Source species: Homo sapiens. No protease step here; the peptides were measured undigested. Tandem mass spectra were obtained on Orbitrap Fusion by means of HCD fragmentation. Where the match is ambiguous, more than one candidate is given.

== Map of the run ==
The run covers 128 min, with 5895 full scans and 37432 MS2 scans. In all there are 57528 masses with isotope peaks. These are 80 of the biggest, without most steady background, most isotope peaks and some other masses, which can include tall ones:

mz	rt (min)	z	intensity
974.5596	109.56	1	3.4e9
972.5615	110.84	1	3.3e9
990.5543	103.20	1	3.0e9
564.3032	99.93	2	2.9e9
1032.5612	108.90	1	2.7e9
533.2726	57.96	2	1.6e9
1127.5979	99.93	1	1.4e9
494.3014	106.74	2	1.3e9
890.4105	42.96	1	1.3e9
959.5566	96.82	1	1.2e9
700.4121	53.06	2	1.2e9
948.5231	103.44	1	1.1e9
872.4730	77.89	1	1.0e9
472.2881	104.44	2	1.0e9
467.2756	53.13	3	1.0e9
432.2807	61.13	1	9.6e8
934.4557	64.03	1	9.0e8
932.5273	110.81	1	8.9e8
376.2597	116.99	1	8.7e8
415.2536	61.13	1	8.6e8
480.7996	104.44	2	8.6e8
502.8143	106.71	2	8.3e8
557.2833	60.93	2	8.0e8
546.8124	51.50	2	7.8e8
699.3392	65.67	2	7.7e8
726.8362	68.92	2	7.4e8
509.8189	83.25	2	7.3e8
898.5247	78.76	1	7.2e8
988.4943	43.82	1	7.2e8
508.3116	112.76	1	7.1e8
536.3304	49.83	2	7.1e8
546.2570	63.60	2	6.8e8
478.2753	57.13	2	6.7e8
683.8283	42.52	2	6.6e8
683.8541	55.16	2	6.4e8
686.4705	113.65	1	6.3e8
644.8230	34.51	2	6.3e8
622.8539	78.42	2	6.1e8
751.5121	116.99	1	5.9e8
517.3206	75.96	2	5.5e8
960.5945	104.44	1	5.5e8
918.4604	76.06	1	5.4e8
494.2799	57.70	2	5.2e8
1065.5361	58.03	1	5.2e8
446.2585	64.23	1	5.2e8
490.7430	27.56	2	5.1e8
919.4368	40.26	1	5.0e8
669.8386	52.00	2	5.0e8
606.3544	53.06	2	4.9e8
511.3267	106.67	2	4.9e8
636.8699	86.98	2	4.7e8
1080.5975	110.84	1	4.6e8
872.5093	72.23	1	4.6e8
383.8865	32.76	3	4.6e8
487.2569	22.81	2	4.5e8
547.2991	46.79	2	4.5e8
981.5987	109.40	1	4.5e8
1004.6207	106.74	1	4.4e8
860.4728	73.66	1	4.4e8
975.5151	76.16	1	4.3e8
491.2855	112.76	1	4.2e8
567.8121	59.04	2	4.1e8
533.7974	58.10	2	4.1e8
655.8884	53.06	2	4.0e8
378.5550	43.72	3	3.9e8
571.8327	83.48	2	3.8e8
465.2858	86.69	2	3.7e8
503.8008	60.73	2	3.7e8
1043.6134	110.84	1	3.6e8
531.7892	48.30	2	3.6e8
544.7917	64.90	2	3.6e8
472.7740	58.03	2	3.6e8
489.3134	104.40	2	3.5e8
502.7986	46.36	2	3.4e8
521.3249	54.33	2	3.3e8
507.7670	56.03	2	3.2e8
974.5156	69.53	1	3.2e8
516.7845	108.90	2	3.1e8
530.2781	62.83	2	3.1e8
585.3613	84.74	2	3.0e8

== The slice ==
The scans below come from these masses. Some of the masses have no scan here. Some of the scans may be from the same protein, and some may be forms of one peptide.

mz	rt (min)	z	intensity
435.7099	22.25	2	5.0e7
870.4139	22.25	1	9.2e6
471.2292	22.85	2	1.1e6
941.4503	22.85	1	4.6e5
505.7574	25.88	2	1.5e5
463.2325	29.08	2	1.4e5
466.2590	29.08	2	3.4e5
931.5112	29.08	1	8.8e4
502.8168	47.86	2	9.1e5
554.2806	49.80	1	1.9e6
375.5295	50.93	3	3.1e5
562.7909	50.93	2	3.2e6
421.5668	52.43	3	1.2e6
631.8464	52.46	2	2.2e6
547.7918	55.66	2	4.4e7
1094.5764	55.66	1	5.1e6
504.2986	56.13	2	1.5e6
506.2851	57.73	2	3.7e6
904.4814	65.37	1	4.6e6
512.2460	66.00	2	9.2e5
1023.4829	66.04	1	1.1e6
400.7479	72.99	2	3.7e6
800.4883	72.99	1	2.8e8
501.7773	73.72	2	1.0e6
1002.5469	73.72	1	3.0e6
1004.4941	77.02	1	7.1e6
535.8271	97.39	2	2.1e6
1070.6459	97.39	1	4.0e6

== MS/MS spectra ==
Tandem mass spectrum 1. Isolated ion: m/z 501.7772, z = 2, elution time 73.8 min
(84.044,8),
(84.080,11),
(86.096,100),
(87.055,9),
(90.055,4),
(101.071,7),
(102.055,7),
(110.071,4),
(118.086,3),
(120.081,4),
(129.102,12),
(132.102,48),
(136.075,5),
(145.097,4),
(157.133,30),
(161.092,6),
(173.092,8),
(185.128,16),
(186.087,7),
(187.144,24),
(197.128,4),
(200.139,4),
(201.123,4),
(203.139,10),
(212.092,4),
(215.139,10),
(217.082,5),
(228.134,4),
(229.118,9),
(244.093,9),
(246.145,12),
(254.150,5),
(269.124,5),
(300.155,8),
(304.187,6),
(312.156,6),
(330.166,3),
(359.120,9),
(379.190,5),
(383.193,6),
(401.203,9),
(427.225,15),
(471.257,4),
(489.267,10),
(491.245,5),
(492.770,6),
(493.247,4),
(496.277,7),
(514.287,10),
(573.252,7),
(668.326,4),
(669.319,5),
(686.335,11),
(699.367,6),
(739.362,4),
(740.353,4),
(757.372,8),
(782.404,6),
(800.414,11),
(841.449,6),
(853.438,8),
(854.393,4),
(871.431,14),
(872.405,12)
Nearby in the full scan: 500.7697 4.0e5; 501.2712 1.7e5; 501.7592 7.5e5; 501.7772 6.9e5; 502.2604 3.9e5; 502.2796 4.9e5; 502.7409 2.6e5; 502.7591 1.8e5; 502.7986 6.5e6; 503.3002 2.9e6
Candidate peptides: {"ALDTLGQTAL": "almost certain"}
Peak annotations: immonium Q-NH3 = 84.044, immonium L/I = 86.096, immonium Q = 101.071, y(1) = 132.102, int. TA-CO = 145.097, a(2) = 157.133, int. TA = 173.092, b(2) = 185.128, int. GQ = 186.087, int. TL-CO = 187.144, int. TL-H2O = 197.128, int. LD-CO = 201.123, y(2) = 203.139, int. TL = 215.139, int. DT = 217.082, int. LD = 229.118, b(3) = 300.155, y(3) = 304.187, int. LDT-H2O = 312.156, int. LDT = 330.166, b(4)-H2O = 383.193, b(4) = 401.203, y(5)-H2O = 471.257, y(5) = 489.267, p-H2O^2+ = 492.770, b(5)-H2O = 496.277, b(5) = 514.287, b(7) = 699.367, b(8)-H2O = 782.404, b(8) = 800.414, b(9)-H2O = 853.438

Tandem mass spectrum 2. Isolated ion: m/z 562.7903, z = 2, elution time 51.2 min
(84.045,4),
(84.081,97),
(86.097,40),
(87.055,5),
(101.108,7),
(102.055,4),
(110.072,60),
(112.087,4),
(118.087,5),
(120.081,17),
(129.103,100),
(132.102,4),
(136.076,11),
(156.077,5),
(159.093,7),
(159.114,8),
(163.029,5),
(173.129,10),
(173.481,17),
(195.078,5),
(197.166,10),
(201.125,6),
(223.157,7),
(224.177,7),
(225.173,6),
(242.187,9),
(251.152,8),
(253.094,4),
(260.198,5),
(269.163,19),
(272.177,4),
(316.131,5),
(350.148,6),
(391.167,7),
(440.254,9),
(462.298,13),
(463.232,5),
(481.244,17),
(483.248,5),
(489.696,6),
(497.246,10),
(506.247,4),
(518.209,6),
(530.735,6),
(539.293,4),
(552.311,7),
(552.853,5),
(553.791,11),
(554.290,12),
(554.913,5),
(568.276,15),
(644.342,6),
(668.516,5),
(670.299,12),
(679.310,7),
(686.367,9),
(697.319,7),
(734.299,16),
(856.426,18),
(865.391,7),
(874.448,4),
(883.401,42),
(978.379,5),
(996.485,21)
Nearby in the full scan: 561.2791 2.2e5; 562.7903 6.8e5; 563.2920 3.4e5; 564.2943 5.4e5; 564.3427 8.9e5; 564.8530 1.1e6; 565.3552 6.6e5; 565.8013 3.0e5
Candidate peptides: {"KLWESPDHL": "almost certain"}
Peak annotations: immonium E-H2O = 84.045, immonium K-NH3 = 84.081, immonium L/I = 86.097, a(1) = 101.108, immonium E = 102.055, immonium H = 110.072, y(1) = 132.102, immonium W = 159.093, b(2)-H2O = 224.177, b(2) = 242.187, y(2)-H2O = 251.152, y(2) = 269.163, int. PDH = 350.148, y(4)-H2O = 463.232, y(4) = 481.244, b(8)^2+ = 497.246, p-H2O^2+ = 553.791, p-H2O^2+ iso1 = 554.290, y(5) = 568.276, b(5) = 644.342, y(6)-H2O = 679.310, y(6) = 697.319, b(7) = 856.426, y(7)-H2O = 865.391, y(7) = 883.401, y(8) = 996.485

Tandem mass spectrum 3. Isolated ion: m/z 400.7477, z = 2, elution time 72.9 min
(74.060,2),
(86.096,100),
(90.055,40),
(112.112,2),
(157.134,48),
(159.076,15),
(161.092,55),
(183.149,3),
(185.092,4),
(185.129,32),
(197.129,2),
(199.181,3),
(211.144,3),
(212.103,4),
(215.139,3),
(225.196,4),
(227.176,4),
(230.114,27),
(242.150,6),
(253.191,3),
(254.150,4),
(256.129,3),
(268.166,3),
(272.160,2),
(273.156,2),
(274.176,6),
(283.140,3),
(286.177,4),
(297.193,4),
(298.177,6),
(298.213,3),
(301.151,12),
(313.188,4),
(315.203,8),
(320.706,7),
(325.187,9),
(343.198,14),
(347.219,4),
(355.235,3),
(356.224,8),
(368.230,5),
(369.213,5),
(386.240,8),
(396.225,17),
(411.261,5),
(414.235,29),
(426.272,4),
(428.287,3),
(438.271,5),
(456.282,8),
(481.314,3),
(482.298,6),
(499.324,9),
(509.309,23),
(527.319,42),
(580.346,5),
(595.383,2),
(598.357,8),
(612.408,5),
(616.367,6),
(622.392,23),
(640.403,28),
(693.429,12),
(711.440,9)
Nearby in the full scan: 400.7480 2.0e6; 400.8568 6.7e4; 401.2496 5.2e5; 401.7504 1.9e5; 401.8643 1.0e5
Candidate peptides: {"ALTGAILAA": "almost certain"}
Peak annotations: immonium T = 74.060, immonium L/I = 86.096, y(1) = 90.055, a(2) = 157.134, int. TG = 159.076, y(2) = 161.092, b(2) = 185.129, int. LT-H2O = 197.129, int. IL-CO = 199.181, int. TGA-H2O = 212.103, int. LT = 215.139, int. IL = 227.176, int. TGA = 230.114, int. GAI = 242.150, int. LTG-H2O = 254.150, b(3)-H2O = 268.166, int. LTG = 272.160, y(3) = 274.176, b(3) = 286.177, int. AIL = 298.213, a(4) = 315.203, b(4)-H2O = 325.187, b(4) = 343.198, int. GAIL = 355.235, a(5) = 386.240, b(5)-H2O = 396.225, b(5) = 414.235, a(6) = 499.324, b(6)-H2O = 509.309, b(6) = 527.319, y(7)-H2O = 598.357, a(7) = 612.408, y(7) = 616.367, b(7)-H2O = 622.392, b(7) = 640.403, b(8)-H2O = 693.429, b(8) = 711.440

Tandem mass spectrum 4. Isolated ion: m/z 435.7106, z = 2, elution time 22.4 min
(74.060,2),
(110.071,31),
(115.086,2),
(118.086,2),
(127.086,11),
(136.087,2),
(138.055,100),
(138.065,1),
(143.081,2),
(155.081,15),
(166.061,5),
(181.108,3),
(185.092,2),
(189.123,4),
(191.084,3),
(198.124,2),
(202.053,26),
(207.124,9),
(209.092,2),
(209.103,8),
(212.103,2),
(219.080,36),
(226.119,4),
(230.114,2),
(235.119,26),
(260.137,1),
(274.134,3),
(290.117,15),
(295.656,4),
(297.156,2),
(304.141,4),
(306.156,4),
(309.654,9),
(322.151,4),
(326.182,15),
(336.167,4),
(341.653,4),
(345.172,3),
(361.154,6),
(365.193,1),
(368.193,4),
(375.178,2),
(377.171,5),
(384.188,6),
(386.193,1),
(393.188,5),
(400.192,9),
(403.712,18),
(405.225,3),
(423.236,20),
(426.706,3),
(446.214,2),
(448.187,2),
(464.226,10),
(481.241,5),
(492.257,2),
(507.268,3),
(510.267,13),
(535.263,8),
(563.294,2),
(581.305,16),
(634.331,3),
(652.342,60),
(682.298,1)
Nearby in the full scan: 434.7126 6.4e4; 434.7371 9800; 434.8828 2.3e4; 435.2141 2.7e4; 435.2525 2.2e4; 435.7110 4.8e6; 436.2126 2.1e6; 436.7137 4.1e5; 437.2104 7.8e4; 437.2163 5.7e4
Candidate peptides: {"AM(ox)AASPHAV": "almost certain"}
Peak annotations: immonium H = 110.071, int. AA-CO = 115.086, y(1) = 118.086, int. AA = 143.081, b(2)-CH4SO = 155.081, int. HA-CO = 181.108, int. SP = 185.092, y(2) = 189.123, a(2) = 191.084, int. PH-CO = 207.124, int. HA = 209.103, int. AAS-H2O = 212.103, b(2) = 219.080, b(3)-CH4SO = 226.119, int. AAS = 230.114, int. PH = 235.119, b(3) = 290.117, b(4)-CH4SO = 297.156, int. SPH-H2O = 304.141, int. PHA = 306.156, int. SPH = 322.151, y(3) = 326.182, b(7)^2+ = 341.653, b(4) = 361.154, y(8)-CH4SO^2+ = 368.193, b(8)^2+ = 377.171, b(5)-CH4SO = 384.188, int. ASPH = 393.188, y(8)^2+ = 400.192, p-CH4SO^2+ = 403.712, y(4)-H2O = 405.225, y(4) = 423.236, p-H2O^2+ = 426.706, b(5) = 448.187, b(6)-CH4SO = 481.241, y(5)-H2O = 492.257, y(5) = 510.267, y(6)-H2O = 563.294, y(6) = 581.305, y(7)-H2O = 634.331, y(7) = 652.342, b(7) = 682.298

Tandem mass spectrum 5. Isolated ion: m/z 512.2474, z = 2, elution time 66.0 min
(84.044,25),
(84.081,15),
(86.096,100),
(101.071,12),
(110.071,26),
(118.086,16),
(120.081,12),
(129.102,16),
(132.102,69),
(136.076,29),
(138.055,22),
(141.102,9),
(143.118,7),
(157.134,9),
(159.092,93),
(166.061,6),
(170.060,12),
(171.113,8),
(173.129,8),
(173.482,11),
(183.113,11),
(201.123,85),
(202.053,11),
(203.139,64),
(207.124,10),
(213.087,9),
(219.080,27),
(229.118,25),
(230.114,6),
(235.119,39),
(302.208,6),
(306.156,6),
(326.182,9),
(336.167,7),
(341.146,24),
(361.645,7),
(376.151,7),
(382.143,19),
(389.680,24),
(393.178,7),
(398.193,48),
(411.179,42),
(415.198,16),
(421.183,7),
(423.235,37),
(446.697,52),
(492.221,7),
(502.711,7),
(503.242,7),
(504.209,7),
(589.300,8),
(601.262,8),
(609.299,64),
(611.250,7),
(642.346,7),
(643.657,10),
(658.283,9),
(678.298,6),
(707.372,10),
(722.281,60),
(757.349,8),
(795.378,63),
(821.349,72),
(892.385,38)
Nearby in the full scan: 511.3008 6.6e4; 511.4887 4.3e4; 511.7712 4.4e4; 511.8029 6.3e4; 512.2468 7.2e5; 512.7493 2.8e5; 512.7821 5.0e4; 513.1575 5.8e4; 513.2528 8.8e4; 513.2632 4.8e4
Candidate peptides: {"DLWGEPHAV": "almost certain"}
Peak annotations: immonium E-H2O = 84.044, immonium L/I = 86.096, immonium H = 110.071, y(1) = 118.086, immonium W = 159.092, y(2)-H2O = 171.113, a(2) = 201.123, b(2) = 229.118, int. PHA = 306.156, y(3) = 326.182, y(7)^2+ = 398.193, b(3) = 415.198, int. GEPH = 421.183, y(4) = 423.235, p-H2O^2+ = 503.242, b(5) = 601.262, y(6) = 609.299, y(7) = 795.378

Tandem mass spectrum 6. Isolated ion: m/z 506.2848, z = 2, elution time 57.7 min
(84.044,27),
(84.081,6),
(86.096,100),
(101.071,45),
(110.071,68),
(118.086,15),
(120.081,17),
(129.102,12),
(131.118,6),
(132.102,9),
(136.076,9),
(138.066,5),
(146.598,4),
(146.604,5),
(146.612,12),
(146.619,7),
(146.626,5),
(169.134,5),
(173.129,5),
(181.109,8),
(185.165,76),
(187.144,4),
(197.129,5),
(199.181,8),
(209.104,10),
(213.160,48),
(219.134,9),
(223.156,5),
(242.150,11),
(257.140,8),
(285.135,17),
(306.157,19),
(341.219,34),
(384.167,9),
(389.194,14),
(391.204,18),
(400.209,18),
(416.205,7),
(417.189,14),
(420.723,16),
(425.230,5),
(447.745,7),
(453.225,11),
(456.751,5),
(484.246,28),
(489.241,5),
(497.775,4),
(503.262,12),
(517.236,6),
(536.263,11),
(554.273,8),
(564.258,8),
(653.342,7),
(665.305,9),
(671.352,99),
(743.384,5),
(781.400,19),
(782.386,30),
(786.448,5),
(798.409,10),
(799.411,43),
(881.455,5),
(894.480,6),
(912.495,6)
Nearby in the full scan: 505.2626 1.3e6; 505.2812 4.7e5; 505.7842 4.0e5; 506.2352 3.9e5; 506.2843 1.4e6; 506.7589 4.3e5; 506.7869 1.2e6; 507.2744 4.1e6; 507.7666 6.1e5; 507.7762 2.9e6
Candidate peptides: {"VLQPAHFTV": "almost certain"}
Peak annotations: immonium Q-NH3 = 84.044, immonium L/I = 86.096, immonium Q = 101.071, immonium H = 110.071, y(1) = 118.086, immonium F = 120.081, int. AH-CO = 181.109, a(2) = 185.165, int. AH = 209.104, b(2) = 213.160, y(2) = 219.134, int. LQ = 242.150, int. HF-CO = 257.140, int. HF = 285.135, int. PAH = 306.157, b(3) = 341.219, y(7)-H2O^2+ = 391.204, y(7)^2+ = 400.209, b(8)^2+ = 447.745, int. PAHF = 453.225, y(8)^2+ = 456.751, p-NH3^2+ = 497.775, y(4) = 503.262, int. PAHFT = 554.273, y(6)-H2O = 653.342, y(6) = 671.352, y(7)-H2O = 781.400, y(7)-NH3 = 782.386, y(7) = 799.411, b(8) = 894.480, y(8) = 912.495

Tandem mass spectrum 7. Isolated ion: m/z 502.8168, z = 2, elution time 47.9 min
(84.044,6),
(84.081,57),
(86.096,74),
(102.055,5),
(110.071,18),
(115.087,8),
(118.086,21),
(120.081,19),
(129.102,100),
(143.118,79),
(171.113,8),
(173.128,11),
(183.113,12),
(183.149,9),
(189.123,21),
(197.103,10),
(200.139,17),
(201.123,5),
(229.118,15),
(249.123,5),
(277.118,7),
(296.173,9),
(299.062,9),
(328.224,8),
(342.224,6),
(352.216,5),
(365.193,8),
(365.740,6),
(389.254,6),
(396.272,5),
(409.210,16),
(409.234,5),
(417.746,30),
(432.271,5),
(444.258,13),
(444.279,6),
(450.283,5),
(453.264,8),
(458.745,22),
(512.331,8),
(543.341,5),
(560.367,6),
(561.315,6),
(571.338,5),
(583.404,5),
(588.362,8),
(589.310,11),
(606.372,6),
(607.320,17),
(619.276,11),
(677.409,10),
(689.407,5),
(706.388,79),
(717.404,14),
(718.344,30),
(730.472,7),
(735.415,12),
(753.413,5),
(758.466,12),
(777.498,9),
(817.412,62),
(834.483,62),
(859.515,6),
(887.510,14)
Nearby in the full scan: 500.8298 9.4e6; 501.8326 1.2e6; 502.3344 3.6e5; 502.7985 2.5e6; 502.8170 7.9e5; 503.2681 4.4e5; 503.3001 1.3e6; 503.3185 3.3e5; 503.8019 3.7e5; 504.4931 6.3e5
Candidate peptides: {"NLHKIAPLV": "almost certain"}
Peak annotations: immonium K-NH3 = 84.081, immonium L/I = 86.096, immonium H = 110.071, y(1) = 118.086, a(2) = 200.139, y(3) = 328.224, b(3) = 365.193, y(7)^2+ = 389.254, b(8)^2+ = 444.279, b(5)-H2O = 588.362, b(5) = 606.372, b(6) = 677.409, y(7) = 777.498
Further peaks fit a co-eluting peptide: GLKGRVFEV, 2+, precursor 502.80. Ions: b(2) = 171.113, b(5) = 512.331, y(6) = 706.388, b(7) = 758.466, y(7) = 834.483, b(8) = 887.510

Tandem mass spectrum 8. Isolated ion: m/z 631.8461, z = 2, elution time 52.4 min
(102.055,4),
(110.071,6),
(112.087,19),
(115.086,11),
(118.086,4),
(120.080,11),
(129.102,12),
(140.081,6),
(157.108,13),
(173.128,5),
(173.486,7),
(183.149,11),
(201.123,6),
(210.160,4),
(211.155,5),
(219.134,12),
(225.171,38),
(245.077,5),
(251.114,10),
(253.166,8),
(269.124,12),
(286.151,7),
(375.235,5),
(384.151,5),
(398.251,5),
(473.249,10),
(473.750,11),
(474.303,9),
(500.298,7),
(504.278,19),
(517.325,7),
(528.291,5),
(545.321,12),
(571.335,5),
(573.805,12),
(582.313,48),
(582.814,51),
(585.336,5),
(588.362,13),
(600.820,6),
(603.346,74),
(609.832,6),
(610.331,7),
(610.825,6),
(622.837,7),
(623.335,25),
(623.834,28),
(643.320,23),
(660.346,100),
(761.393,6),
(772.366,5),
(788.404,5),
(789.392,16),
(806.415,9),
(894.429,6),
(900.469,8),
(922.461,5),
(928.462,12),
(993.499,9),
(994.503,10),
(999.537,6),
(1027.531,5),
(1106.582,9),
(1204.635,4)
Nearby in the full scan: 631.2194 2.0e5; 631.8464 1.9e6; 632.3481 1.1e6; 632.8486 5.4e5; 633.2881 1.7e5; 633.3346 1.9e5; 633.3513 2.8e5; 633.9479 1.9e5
Candidate peptides: {"RIAGFDERVTV": "almost certain"}
Peak annotations: immonium E = 102.055, immonium R-NH3 = 112.087, y(1) = 118.086, immonium F = 120.080, y(2)-H2O = 201.123, y(2) = 219.134, int. DE = 245.077, b(2)-NH3 = 253.166, int. ER = 286.151, b(4) = 398.251, b(8)^2+ = 473.249, b(8)^2+ iso1 = 473.750, y(4) = 474.303, a(5) = 517.325, b(5)-NH3 = 528.291, b(5) = 545.321, y(5)-H2O = 585.336, y(5) = 603.346, p-H2O^2+ = 622.837, p-NH3^2+ = 623.335, p-NH3^2+ iso1 = 623.834, b(6)-NH3 = 643.320, b(6) = 660.346, a(7) = 761.393, b(7)-NH3 = 772.366, b(7) = 789.392, y(8) = 922.461, b(8)-NH3 = 928.462, y(9) = 993.499, y(9) iso1 = 994.503, b(9)-NH3 = 1027.531, y(10) = 1106.582

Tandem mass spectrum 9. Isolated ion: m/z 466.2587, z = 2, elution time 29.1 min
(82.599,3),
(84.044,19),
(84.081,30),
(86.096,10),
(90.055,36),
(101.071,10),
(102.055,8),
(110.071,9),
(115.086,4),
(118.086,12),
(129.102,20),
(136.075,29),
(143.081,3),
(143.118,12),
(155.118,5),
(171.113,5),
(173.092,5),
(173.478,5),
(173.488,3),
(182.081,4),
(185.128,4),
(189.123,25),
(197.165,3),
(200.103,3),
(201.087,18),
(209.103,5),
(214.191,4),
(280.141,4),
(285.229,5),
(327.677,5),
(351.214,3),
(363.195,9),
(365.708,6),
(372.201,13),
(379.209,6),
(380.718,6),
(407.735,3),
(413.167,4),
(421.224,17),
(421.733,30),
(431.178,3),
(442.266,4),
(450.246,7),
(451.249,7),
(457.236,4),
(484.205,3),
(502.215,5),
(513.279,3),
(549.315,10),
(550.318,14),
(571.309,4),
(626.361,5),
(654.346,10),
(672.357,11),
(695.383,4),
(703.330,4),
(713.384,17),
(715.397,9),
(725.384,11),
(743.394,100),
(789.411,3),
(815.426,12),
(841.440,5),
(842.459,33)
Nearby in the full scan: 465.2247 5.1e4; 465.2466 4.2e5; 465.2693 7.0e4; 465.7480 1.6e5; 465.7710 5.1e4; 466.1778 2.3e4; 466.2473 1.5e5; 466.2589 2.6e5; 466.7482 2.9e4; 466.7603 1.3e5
Candidate peptides: {"KIAEETAVA": "almost certain"}
Peak annotations: immonium E-H2O = 84.044, immonium K-NH3 = 84.081, immonium L/I = 86.096, y(1) = 90.055, immonium E = 102.055, y(2)-H2O = 171.113, int. TA = 173.092, int. IA = 185.128, y(2) = 189.123, int. AE = 201.087, a(2) = 214.191, a(3) = 285.229, b(6)-H2O^2+ = 327.677, b(7)-H2O^2+ = 363.195, b(7)^2+ = 372.201, b(8)^2+ = 421.733, int. AEET = 431.178, b(4) = 442.266, b(5) = 571.309, b(6)-H2O = 654.346, b(6) = 672.357, a(7) = 715.397, b(7)-H2O = 725.384, b(7) = 743.394, b(8) = 842.459

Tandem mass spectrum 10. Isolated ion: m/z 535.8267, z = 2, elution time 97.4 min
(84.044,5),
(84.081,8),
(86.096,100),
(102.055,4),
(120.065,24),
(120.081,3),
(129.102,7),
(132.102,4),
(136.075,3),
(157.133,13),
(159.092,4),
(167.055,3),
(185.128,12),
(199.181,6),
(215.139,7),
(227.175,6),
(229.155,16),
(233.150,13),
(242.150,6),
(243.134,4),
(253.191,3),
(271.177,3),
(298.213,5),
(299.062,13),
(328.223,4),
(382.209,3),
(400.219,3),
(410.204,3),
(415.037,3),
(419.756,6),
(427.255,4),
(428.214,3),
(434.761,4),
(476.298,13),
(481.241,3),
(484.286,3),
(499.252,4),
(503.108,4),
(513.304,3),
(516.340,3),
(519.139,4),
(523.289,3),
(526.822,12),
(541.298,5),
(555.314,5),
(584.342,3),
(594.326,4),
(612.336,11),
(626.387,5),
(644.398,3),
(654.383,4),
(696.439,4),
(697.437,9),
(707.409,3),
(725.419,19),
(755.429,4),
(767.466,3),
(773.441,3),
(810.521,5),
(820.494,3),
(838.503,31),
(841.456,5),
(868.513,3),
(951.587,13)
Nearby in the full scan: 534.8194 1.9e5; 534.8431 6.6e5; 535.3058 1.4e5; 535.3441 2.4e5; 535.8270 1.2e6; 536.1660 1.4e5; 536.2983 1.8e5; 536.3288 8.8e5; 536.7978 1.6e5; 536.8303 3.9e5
Candidate peptides: {"ALIEGAGILLT": "almost certain"}
Peak annotations: immonium E-H2O = 84.044, immonium L/I = 86.096, y(1)-H2O = 102.055, y(1) = 120.065, a(2) = 157.133, b(2) = 185.128, int. LI-CO = 199.181, y(2)-H2O = 215.139, int. LI = 227.175, y(2) = 233.150, int. AGI = 242.150, int. IE = 243.134, b(3) = 298.213, y(3)-H2O = 328.223, b(4) = 427.255, y(5) = 516.340, p-H2O^2+ = 526.822, b(6) = 555.314, a(7) = 584.342, b(7)-H2O = 594.326, b(7) = 612.336, y(7)-H2O = 626.387, y(7) = 644.398, b(8)-H2O = 707.409, b(8) = 725.419, y(8)-H2O = 755.429, y(8) = 773.441, b(9)-H2O = 820.494, b(9) = 838.503, y(9)-H2O = 868.513, b(10) = 951.587

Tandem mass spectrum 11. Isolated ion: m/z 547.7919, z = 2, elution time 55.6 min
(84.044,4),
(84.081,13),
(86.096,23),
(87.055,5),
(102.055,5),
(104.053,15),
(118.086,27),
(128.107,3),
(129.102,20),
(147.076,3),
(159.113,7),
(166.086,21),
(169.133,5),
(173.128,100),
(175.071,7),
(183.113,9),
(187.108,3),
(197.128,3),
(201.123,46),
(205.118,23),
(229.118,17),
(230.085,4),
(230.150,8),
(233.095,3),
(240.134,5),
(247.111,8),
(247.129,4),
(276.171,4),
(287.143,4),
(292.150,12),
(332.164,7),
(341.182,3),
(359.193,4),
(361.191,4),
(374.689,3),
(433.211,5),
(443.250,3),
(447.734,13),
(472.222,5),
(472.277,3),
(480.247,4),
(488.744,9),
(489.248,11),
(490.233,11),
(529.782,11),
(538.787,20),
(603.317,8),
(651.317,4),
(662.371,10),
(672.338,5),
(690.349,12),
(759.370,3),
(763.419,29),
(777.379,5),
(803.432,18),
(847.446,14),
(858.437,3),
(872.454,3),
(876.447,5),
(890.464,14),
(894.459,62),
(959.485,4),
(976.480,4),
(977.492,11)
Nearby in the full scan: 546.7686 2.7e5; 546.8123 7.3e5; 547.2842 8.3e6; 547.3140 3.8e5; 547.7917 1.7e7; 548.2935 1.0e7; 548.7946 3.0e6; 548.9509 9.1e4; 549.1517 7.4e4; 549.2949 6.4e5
Candidate peptides: {"SLMTKEISSV": "almost certain"}
Peak annotations: immonium E-H2O = 84.044, immonium K-NH3 = 84.081, immonium L/I = 86.096, immonium E = 102.055, immonium M = 104.053, y(1) = 118.086, int. SS-CO = 147.076, a(2) = 173.128, int. SS = 175.071, b(2)-H2O = 183.113, y(2)-H2O = 187.108, b(2) = 201.123, y(2) = 205.118, int. TK = 230.150, int. MT = 233.095, y(3) = 292.150, b(3) = 332.164, int. TKE-H2O = 341.182, int. TKE = 359.193, int. MTK = 361.191, b(4) = 433.211, y(8)^2+ = 447.734, int. TKEI = 472.277, b(9)-H2O^2+ = 480.247, b(9)^2+ = 489.248, int. MTKE = 490.233, p-H2O^2+ = 538.787, y(6) = 662.371, b(6)-H2O = 672.338, b(6) = 690.349, y(7) = 763.419, b(7) = 803.432, b(8)-H2O = 872.454, y(8)-H2O = 876.447, b(8) = 890.464, y(8) = 894.459, b(9)-H2O = 959.485, b(9) = 977.492

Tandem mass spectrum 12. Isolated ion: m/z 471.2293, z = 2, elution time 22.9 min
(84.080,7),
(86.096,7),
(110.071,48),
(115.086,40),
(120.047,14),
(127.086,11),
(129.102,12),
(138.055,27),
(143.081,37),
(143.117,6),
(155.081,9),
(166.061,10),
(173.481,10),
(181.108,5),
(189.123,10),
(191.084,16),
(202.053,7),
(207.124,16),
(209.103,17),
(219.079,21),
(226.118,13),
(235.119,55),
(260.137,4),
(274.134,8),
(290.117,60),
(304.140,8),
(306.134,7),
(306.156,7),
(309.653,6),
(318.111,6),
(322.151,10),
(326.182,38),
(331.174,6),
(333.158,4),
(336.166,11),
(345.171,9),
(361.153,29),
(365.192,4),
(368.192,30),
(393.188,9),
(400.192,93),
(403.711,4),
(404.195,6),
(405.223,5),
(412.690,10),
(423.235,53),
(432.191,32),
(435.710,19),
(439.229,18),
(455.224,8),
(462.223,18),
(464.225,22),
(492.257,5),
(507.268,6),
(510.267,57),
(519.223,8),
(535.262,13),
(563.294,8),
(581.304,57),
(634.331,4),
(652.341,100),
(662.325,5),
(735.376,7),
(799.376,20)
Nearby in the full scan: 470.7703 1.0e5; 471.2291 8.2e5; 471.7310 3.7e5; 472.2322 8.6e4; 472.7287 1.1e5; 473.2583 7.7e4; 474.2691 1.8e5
Relative to scan 4, this peptide measures about 71.04 Da heavier. The peaks in common include scan 4's y(2), y(3), y(4), y(5), y(6), y(7) and y(8)^2+. Shifted by that mass, divided by the ion's charge: that scan's b(2) to 290.117 (b(3) here), b(3) to 361.153 (b(4) here), b(4) to 432.191 (b(5) here), b(5) to 519.223 (b(6) here), b(8)^2+ to 412.690 (b(9)^2+ here).
Candidate peptides: {"AAM(ox)AASPHAV": "almost certain"}
Peak annotations: immonium H = 110.071, a(2) = 115.086, b(2) = 143.081, int. HA-CO = 181.108, y(2) = 189.123, int. AM(ox)-CO = 191.084, int. PH-CO = 207.124, int. HA = 209.103, int. AM(ox) = 219.079, b(3)-CH4SO = 226.118, int. PH = 235.119, b(3) = 290.117, int. SPH-H2O = 304.140, int. PHA = 306.156, int. SPH = 322.151, y(3) = 326.182, a(4) = 333.158, b(4) = 361.153, y(8)-CH4SO^2+ = 368.192, int. ASPH = 393.188, y(8)^2+ = 400.192, y(9)-CH4SO^2+ = 403.711, a(5) = 404.195, y(4)-H2O = 405.223, b(9)^2+ = 412.690, y(4) = 423.235, b(5) = 432.191, y(9)^2+ = 435.710, p-CH4SO^2+ = 439.229, b(6)-CH4SO = 455.224, p-H2O^2+ = 462.223, y(5)-H2O = 492.257, y(5) = 510.267, b(6) = 519.223, y(6)-H2O = 563.294, y(6) = 581.304, y(7)-H2O = 634.331, y(7) = 652.341, y(8)-CH4SO = 735.376, y(8) = 799.376

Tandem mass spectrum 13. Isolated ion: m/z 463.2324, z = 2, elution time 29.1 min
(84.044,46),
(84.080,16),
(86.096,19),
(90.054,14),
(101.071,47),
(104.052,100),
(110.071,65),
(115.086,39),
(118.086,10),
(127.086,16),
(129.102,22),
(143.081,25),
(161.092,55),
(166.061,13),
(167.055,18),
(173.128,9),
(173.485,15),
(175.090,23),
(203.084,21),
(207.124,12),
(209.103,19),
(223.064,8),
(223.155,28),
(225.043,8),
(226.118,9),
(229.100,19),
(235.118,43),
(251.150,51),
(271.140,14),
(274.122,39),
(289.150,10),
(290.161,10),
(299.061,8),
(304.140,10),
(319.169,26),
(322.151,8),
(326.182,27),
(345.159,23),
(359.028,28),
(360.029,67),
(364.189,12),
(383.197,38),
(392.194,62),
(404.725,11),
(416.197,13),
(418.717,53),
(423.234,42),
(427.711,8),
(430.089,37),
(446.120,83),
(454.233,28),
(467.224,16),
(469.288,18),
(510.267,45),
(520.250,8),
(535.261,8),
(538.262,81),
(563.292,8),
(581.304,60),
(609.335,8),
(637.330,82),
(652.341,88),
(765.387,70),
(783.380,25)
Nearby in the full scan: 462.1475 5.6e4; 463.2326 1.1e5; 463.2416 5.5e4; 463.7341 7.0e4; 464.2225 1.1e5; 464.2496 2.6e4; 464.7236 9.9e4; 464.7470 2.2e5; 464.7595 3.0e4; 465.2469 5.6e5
Against scan 12, the neutral mass is about 15.99 Da lighter. Recurring here: that scan's b(2), y(3), y(4), y(5), y(6) and y(7). Moved by the same mass, divided by the ion's charge: that scan's b(3) to 274.122, b(4) to 345.159, b(5) to 416.197, y(8) to 783.380, y(8)^2+ to 392.194.
Candidate peptides: {"AAMAASPHAV": "almost certain"}
Peak annotations: immonium M = 104.052, immonium H = 110.071, a(2) = 115.086, y(1) = 118.086, b(2) = 143.081, b(3) = 274.122, int. SPH-H2O = 304.140, int. SPH = 322.151, y(3) = 326.182, b(4) = 345.159, y(8)^2+ = 392.194, b(5) = 416.197, y(4) = 423.234, y(9)^2+ = 427.711, y(5) = 510.267, y(6)-H2O = 563.292, y(6) = 581.304, y(7) = 652.341, y(8) = 783.380
Further peaks fit a co-eluting peptide: HLSEAVQAA, 2+, precursor 463.24. Ions: y(1) = 90.054, y(2) = 161.092, b(2) = 251.150, y(3) = 289.150, b(4) = 467.224, b(5) = 538.262, b(6) = 637.330, b(7) = 765.387

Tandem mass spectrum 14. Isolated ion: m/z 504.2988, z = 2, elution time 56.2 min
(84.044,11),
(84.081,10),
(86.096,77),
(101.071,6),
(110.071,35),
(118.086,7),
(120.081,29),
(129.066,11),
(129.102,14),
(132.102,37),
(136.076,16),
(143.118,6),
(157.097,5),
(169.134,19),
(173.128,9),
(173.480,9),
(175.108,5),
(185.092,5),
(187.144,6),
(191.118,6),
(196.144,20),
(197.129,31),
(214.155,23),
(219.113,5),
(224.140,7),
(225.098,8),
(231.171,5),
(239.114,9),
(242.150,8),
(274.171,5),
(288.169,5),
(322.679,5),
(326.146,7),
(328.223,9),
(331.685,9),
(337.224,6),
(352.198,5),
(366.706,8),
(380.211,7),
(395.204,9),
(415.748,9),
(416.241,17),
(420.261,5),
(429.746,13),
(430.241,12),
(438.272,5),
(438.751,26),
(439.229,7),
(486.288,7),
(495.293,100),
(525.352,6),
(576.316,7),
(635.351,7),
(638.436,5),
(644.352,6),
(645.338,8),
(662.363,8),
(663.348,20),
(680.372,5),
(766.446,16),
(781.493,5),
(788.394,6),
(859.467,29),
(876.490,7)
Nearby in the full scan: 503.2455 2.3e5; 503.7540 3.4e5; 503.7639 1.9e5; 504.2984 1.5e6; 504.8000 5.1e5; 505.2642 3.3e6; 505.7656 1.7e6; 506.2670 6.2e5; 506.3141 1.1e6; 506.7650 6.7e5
Candidate peptides: {"QILTHSPVL": "almost certain"}
Peak annotations: immonium Q-NH3 = 84.044, immonium L/I = 86.096, a(1) = 101.071, immonium H = 110.071, y(1) = 132.102, int. SP-CO = 157.097, int. PV-CO = 169.134, int. SP = 185.092, int. PV = 197.129, a(2) = 214.155, b(2)-H2O = 224.140, int. HS = 225.098, y(2) = 231.171, int. TH = 239.114, b(2) = 242.150, b(5)-H2O^2+ = 288.169, int. THS = 326.146, y(3) = 328.223, b(6)-H2O^2+ = 331.685, b(3)-H2O = 337.224, int. LTH = 352.198, b(7)-H2O^2+ = 380.211, b(8)-H2O^2+ = 429.746, b(8)-NH3^2+ = 430.241, b(4)-H2O = 438.272, b(8)^2+ = 438.751, int. LTHS = 439.229, p-H2O^2+ = 495.293, b(5)-NH3 = 576.316, y(6)-H2O = 635.351, b(6)-H2O = 662.363, b(6)-NH3 = 663.348, b(6) = 680.372, y(7) = 766.446, b(8)-NH3 = 859.467, b(8) = 876.490

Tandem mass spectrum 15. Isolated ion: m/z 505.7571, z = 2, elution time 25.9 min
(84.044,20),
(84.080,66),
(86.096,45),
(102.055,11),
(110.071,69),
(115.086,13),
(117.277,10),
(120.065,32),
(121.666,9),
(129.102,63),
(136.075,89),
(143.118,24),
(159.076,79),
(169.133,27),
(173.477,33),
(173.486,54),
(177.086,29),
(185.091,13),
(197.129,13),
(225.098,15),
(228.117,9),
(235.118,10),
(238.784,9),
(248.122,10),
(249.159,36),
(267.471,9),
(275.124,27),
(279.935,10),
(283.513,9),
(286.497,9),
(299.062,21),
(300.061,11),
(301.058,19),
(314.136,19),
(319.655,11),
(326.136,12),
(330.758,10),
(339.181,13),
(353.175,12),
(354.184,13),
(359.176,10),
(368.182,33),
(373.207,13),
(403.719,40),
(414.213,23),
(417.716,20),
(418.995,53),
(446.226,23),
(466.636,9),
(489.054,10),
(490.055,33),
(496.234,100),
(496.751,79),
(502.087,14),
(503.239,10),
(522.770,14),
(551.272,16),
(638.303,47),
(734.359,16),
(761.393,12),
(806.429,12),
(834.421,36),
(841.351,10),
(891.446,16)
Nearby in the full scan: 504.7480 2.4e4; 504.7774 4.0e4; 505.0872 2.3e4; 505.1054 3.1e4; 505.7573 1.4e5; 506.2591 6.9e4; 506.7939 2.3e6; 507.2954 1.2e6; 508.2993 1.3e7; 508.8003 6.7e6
Candidate peptides: {"YLHHSPVGT": "almost certain"}
Peak annotations: immonium L/I = 86.096, y(1)-H2O = 102.055, immonium H = 110.071, y(1) = 120.065, immonium Y = 136.075, y(2)-H2O = 159.076, int. PV-CO = 169.133, y(2) = 177.086, int. SP = 185.091, int. PV = 197.129, int. HS = 225.098, a(2) = 249.159, int. HH = 275.124, b(5)^2+ = 319.655, b(6)-H2O^2+ = 359.176, b(6)^2+ = 368.182, y(4) = 373.207, b(3) = 414.213, b(7)^2+ = 417.716, b(8)^2+ = 446.226, p-H2O^2+ = 496.751, b(4) = 551.272, b(5) = 638.303, y(7) = 734.359, a(7) = 806.429, b(7) = 834.421, b(8) = 891.446

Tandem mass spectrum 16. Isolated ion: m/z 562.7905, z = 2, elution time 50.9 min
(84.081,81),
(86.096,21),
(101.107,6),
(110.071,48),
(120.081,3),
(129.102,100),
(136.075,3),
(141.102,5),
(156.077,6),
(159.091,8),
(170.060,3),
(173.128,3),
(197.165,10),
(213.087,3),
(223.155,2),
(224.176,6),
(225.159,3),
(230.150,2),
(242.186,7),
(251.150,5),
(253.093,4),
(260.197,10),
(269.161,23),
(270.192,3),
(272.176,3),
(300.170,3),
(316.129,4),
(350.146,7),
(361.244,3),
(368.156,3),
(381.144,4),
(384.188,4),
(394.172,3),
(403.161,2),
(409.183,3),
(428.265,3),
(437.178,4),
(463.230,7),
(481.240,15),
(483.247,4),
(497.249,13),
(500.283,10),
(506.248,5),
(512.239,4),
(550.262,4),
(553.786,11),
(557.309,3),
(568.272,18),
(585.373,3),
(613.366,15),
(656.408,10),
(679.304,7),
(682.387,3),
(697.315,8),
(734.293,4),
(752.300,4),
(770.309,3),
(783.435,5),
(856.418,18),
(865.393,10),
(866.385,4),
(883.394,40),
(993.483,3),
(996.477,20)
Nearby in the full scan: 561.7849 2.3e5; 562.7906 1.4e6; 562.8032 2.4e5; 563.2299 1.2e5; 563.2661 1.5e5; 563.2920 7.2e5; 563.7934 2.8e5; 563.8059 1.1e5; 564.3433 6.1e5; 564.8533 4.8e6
The same precursor as scan 2 and at about the same time. Shared peaks include scan 2's b(2), b(7), y(2), y(4), y(5), y(6), y(7) and y(8).
Candidate peptides: {"KLWESPDHL": "almost certain"}
Peak annotations: immonium K-NH3 = 84.081, immonium L/I = 86.096, a(1) = 101.107, immonium H = 110.071, immonium W = 159.091, int. PD = 213.087, b(2)-H2O = 224.176, b(2)-NH3 = 225.159, b(2) = 242.186, y(2)-H2O = 251.150, int. DH = 253.093, y(2) = 269.161, int. LW-CO = 272.176, int. LW = 300.170, int. WE = 316.129, int. PDH = 350.146, y(3) = 384.188, int. WES = 403.161, b(3) = 428.265, int. SPDH = 437.178, y(4)-H2O = 463.230, y(4) = 481.240, y(5)-H2O = 550.262, p-H2O^2+ = 553.786, b(4) = 557.309, y(5) = 568.272, y(6)-H2O = 679.304, y(6) = 697.315, b(7) = 856.418, y(7) = 883.394, b(8) = 993.483, y(8) = 996.477

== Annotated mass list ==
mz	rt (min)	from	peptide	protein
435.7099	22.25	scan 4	AM(ox)AASPHAV	HNRNPA0
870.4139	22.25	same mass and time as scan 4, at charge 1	AM(ox)AASPHAV	HNRNPA0
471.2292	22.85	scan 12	AAM(ox)AASPHAV	HNRNPA0
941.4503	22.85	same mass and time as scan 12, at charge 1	AAM(ox)AASPHAV	HNRNPA0
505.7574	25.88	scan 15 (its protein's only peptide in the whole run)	YLHHSPVGT	POMK (rests on one peptide)
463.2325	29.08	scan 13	AAMAASPHAV	HNRNPA0
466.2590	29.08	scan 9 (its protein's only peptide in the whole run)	KIAEETAVA	GOLGA1 (rests on one peptide)
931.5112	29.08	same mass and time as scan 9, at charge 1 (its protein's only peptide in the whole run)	KIAEETAVA	GOLGA1 (rests on one peptide)
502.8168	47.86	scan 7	NLHKIAPLV	FADS2
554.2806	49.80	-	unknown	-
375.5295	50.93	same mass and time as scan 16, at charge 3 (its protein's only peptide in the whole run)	KLWESPDHL	TICRR (rests on one peptide)
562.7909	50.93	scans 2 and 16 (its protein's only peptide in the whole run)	KLWESPDHL	TICRR (rests on one peptide)
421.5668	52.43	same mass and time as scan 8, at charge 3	RIAGFDERVTV	PRKDC
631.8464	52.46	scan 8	RIAGFDERVTV	PRKDC
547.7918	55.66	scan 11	SLMTKEISSV	PRKDC
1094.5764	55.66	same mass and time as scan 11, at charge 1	SLMTKEISSV	PRKDC
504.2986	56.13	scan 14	QILTHSPVL	FANCA
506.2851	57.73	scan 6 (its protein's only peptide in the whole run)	VLQPAHFTV	FLNC (rests on one peptide)
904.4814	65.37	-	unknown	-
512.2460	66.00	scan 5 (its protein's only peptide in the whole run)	DLWGEPHAV	PALD1 (rests on one peptide)
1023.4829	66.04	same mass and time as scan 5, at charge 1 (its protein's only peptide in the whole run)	DLWGEPHAV	PALD1 (rests on one peptide)
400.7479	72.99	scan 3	ALTGAILAA	TIMM17A
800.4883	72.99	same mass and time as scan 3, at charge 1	ALTGAILAA	TIMM17A
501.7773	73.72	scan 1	ALDTLGQTAL	TNKS
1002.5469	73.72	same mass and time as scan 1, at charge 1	ALDTLGQTAL	TNKS
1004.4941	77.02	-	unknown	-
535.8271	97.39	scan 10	ALIEGAGILLT	TIMM17A
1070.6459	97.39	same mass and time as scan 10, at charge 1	ALIEGAGILLT	TIMM17A

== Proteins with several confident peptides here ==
- Scans 3 and 10: 2 peptides of Mitochondrial import inner membrane translocase subunit Tim17-A (TIMM17A, Q99595). These scans cover residues 97-105 and 124-134 of its 171 residues.
- Scans 4, 12 and 13: 2 peptides of Heterogeneous nuclear ribonucleoprotein A0 (HNRNPA0, Q13151). These scans cover residues 63-72 of its 305 residues.
- Scans 8 and 11: 2 peptides of DNA-dependent protein kinase catalytic subunit (PRKDC, P78527). These scans cover residues 3481-3490 and 3718-3728 of its 4128 residues.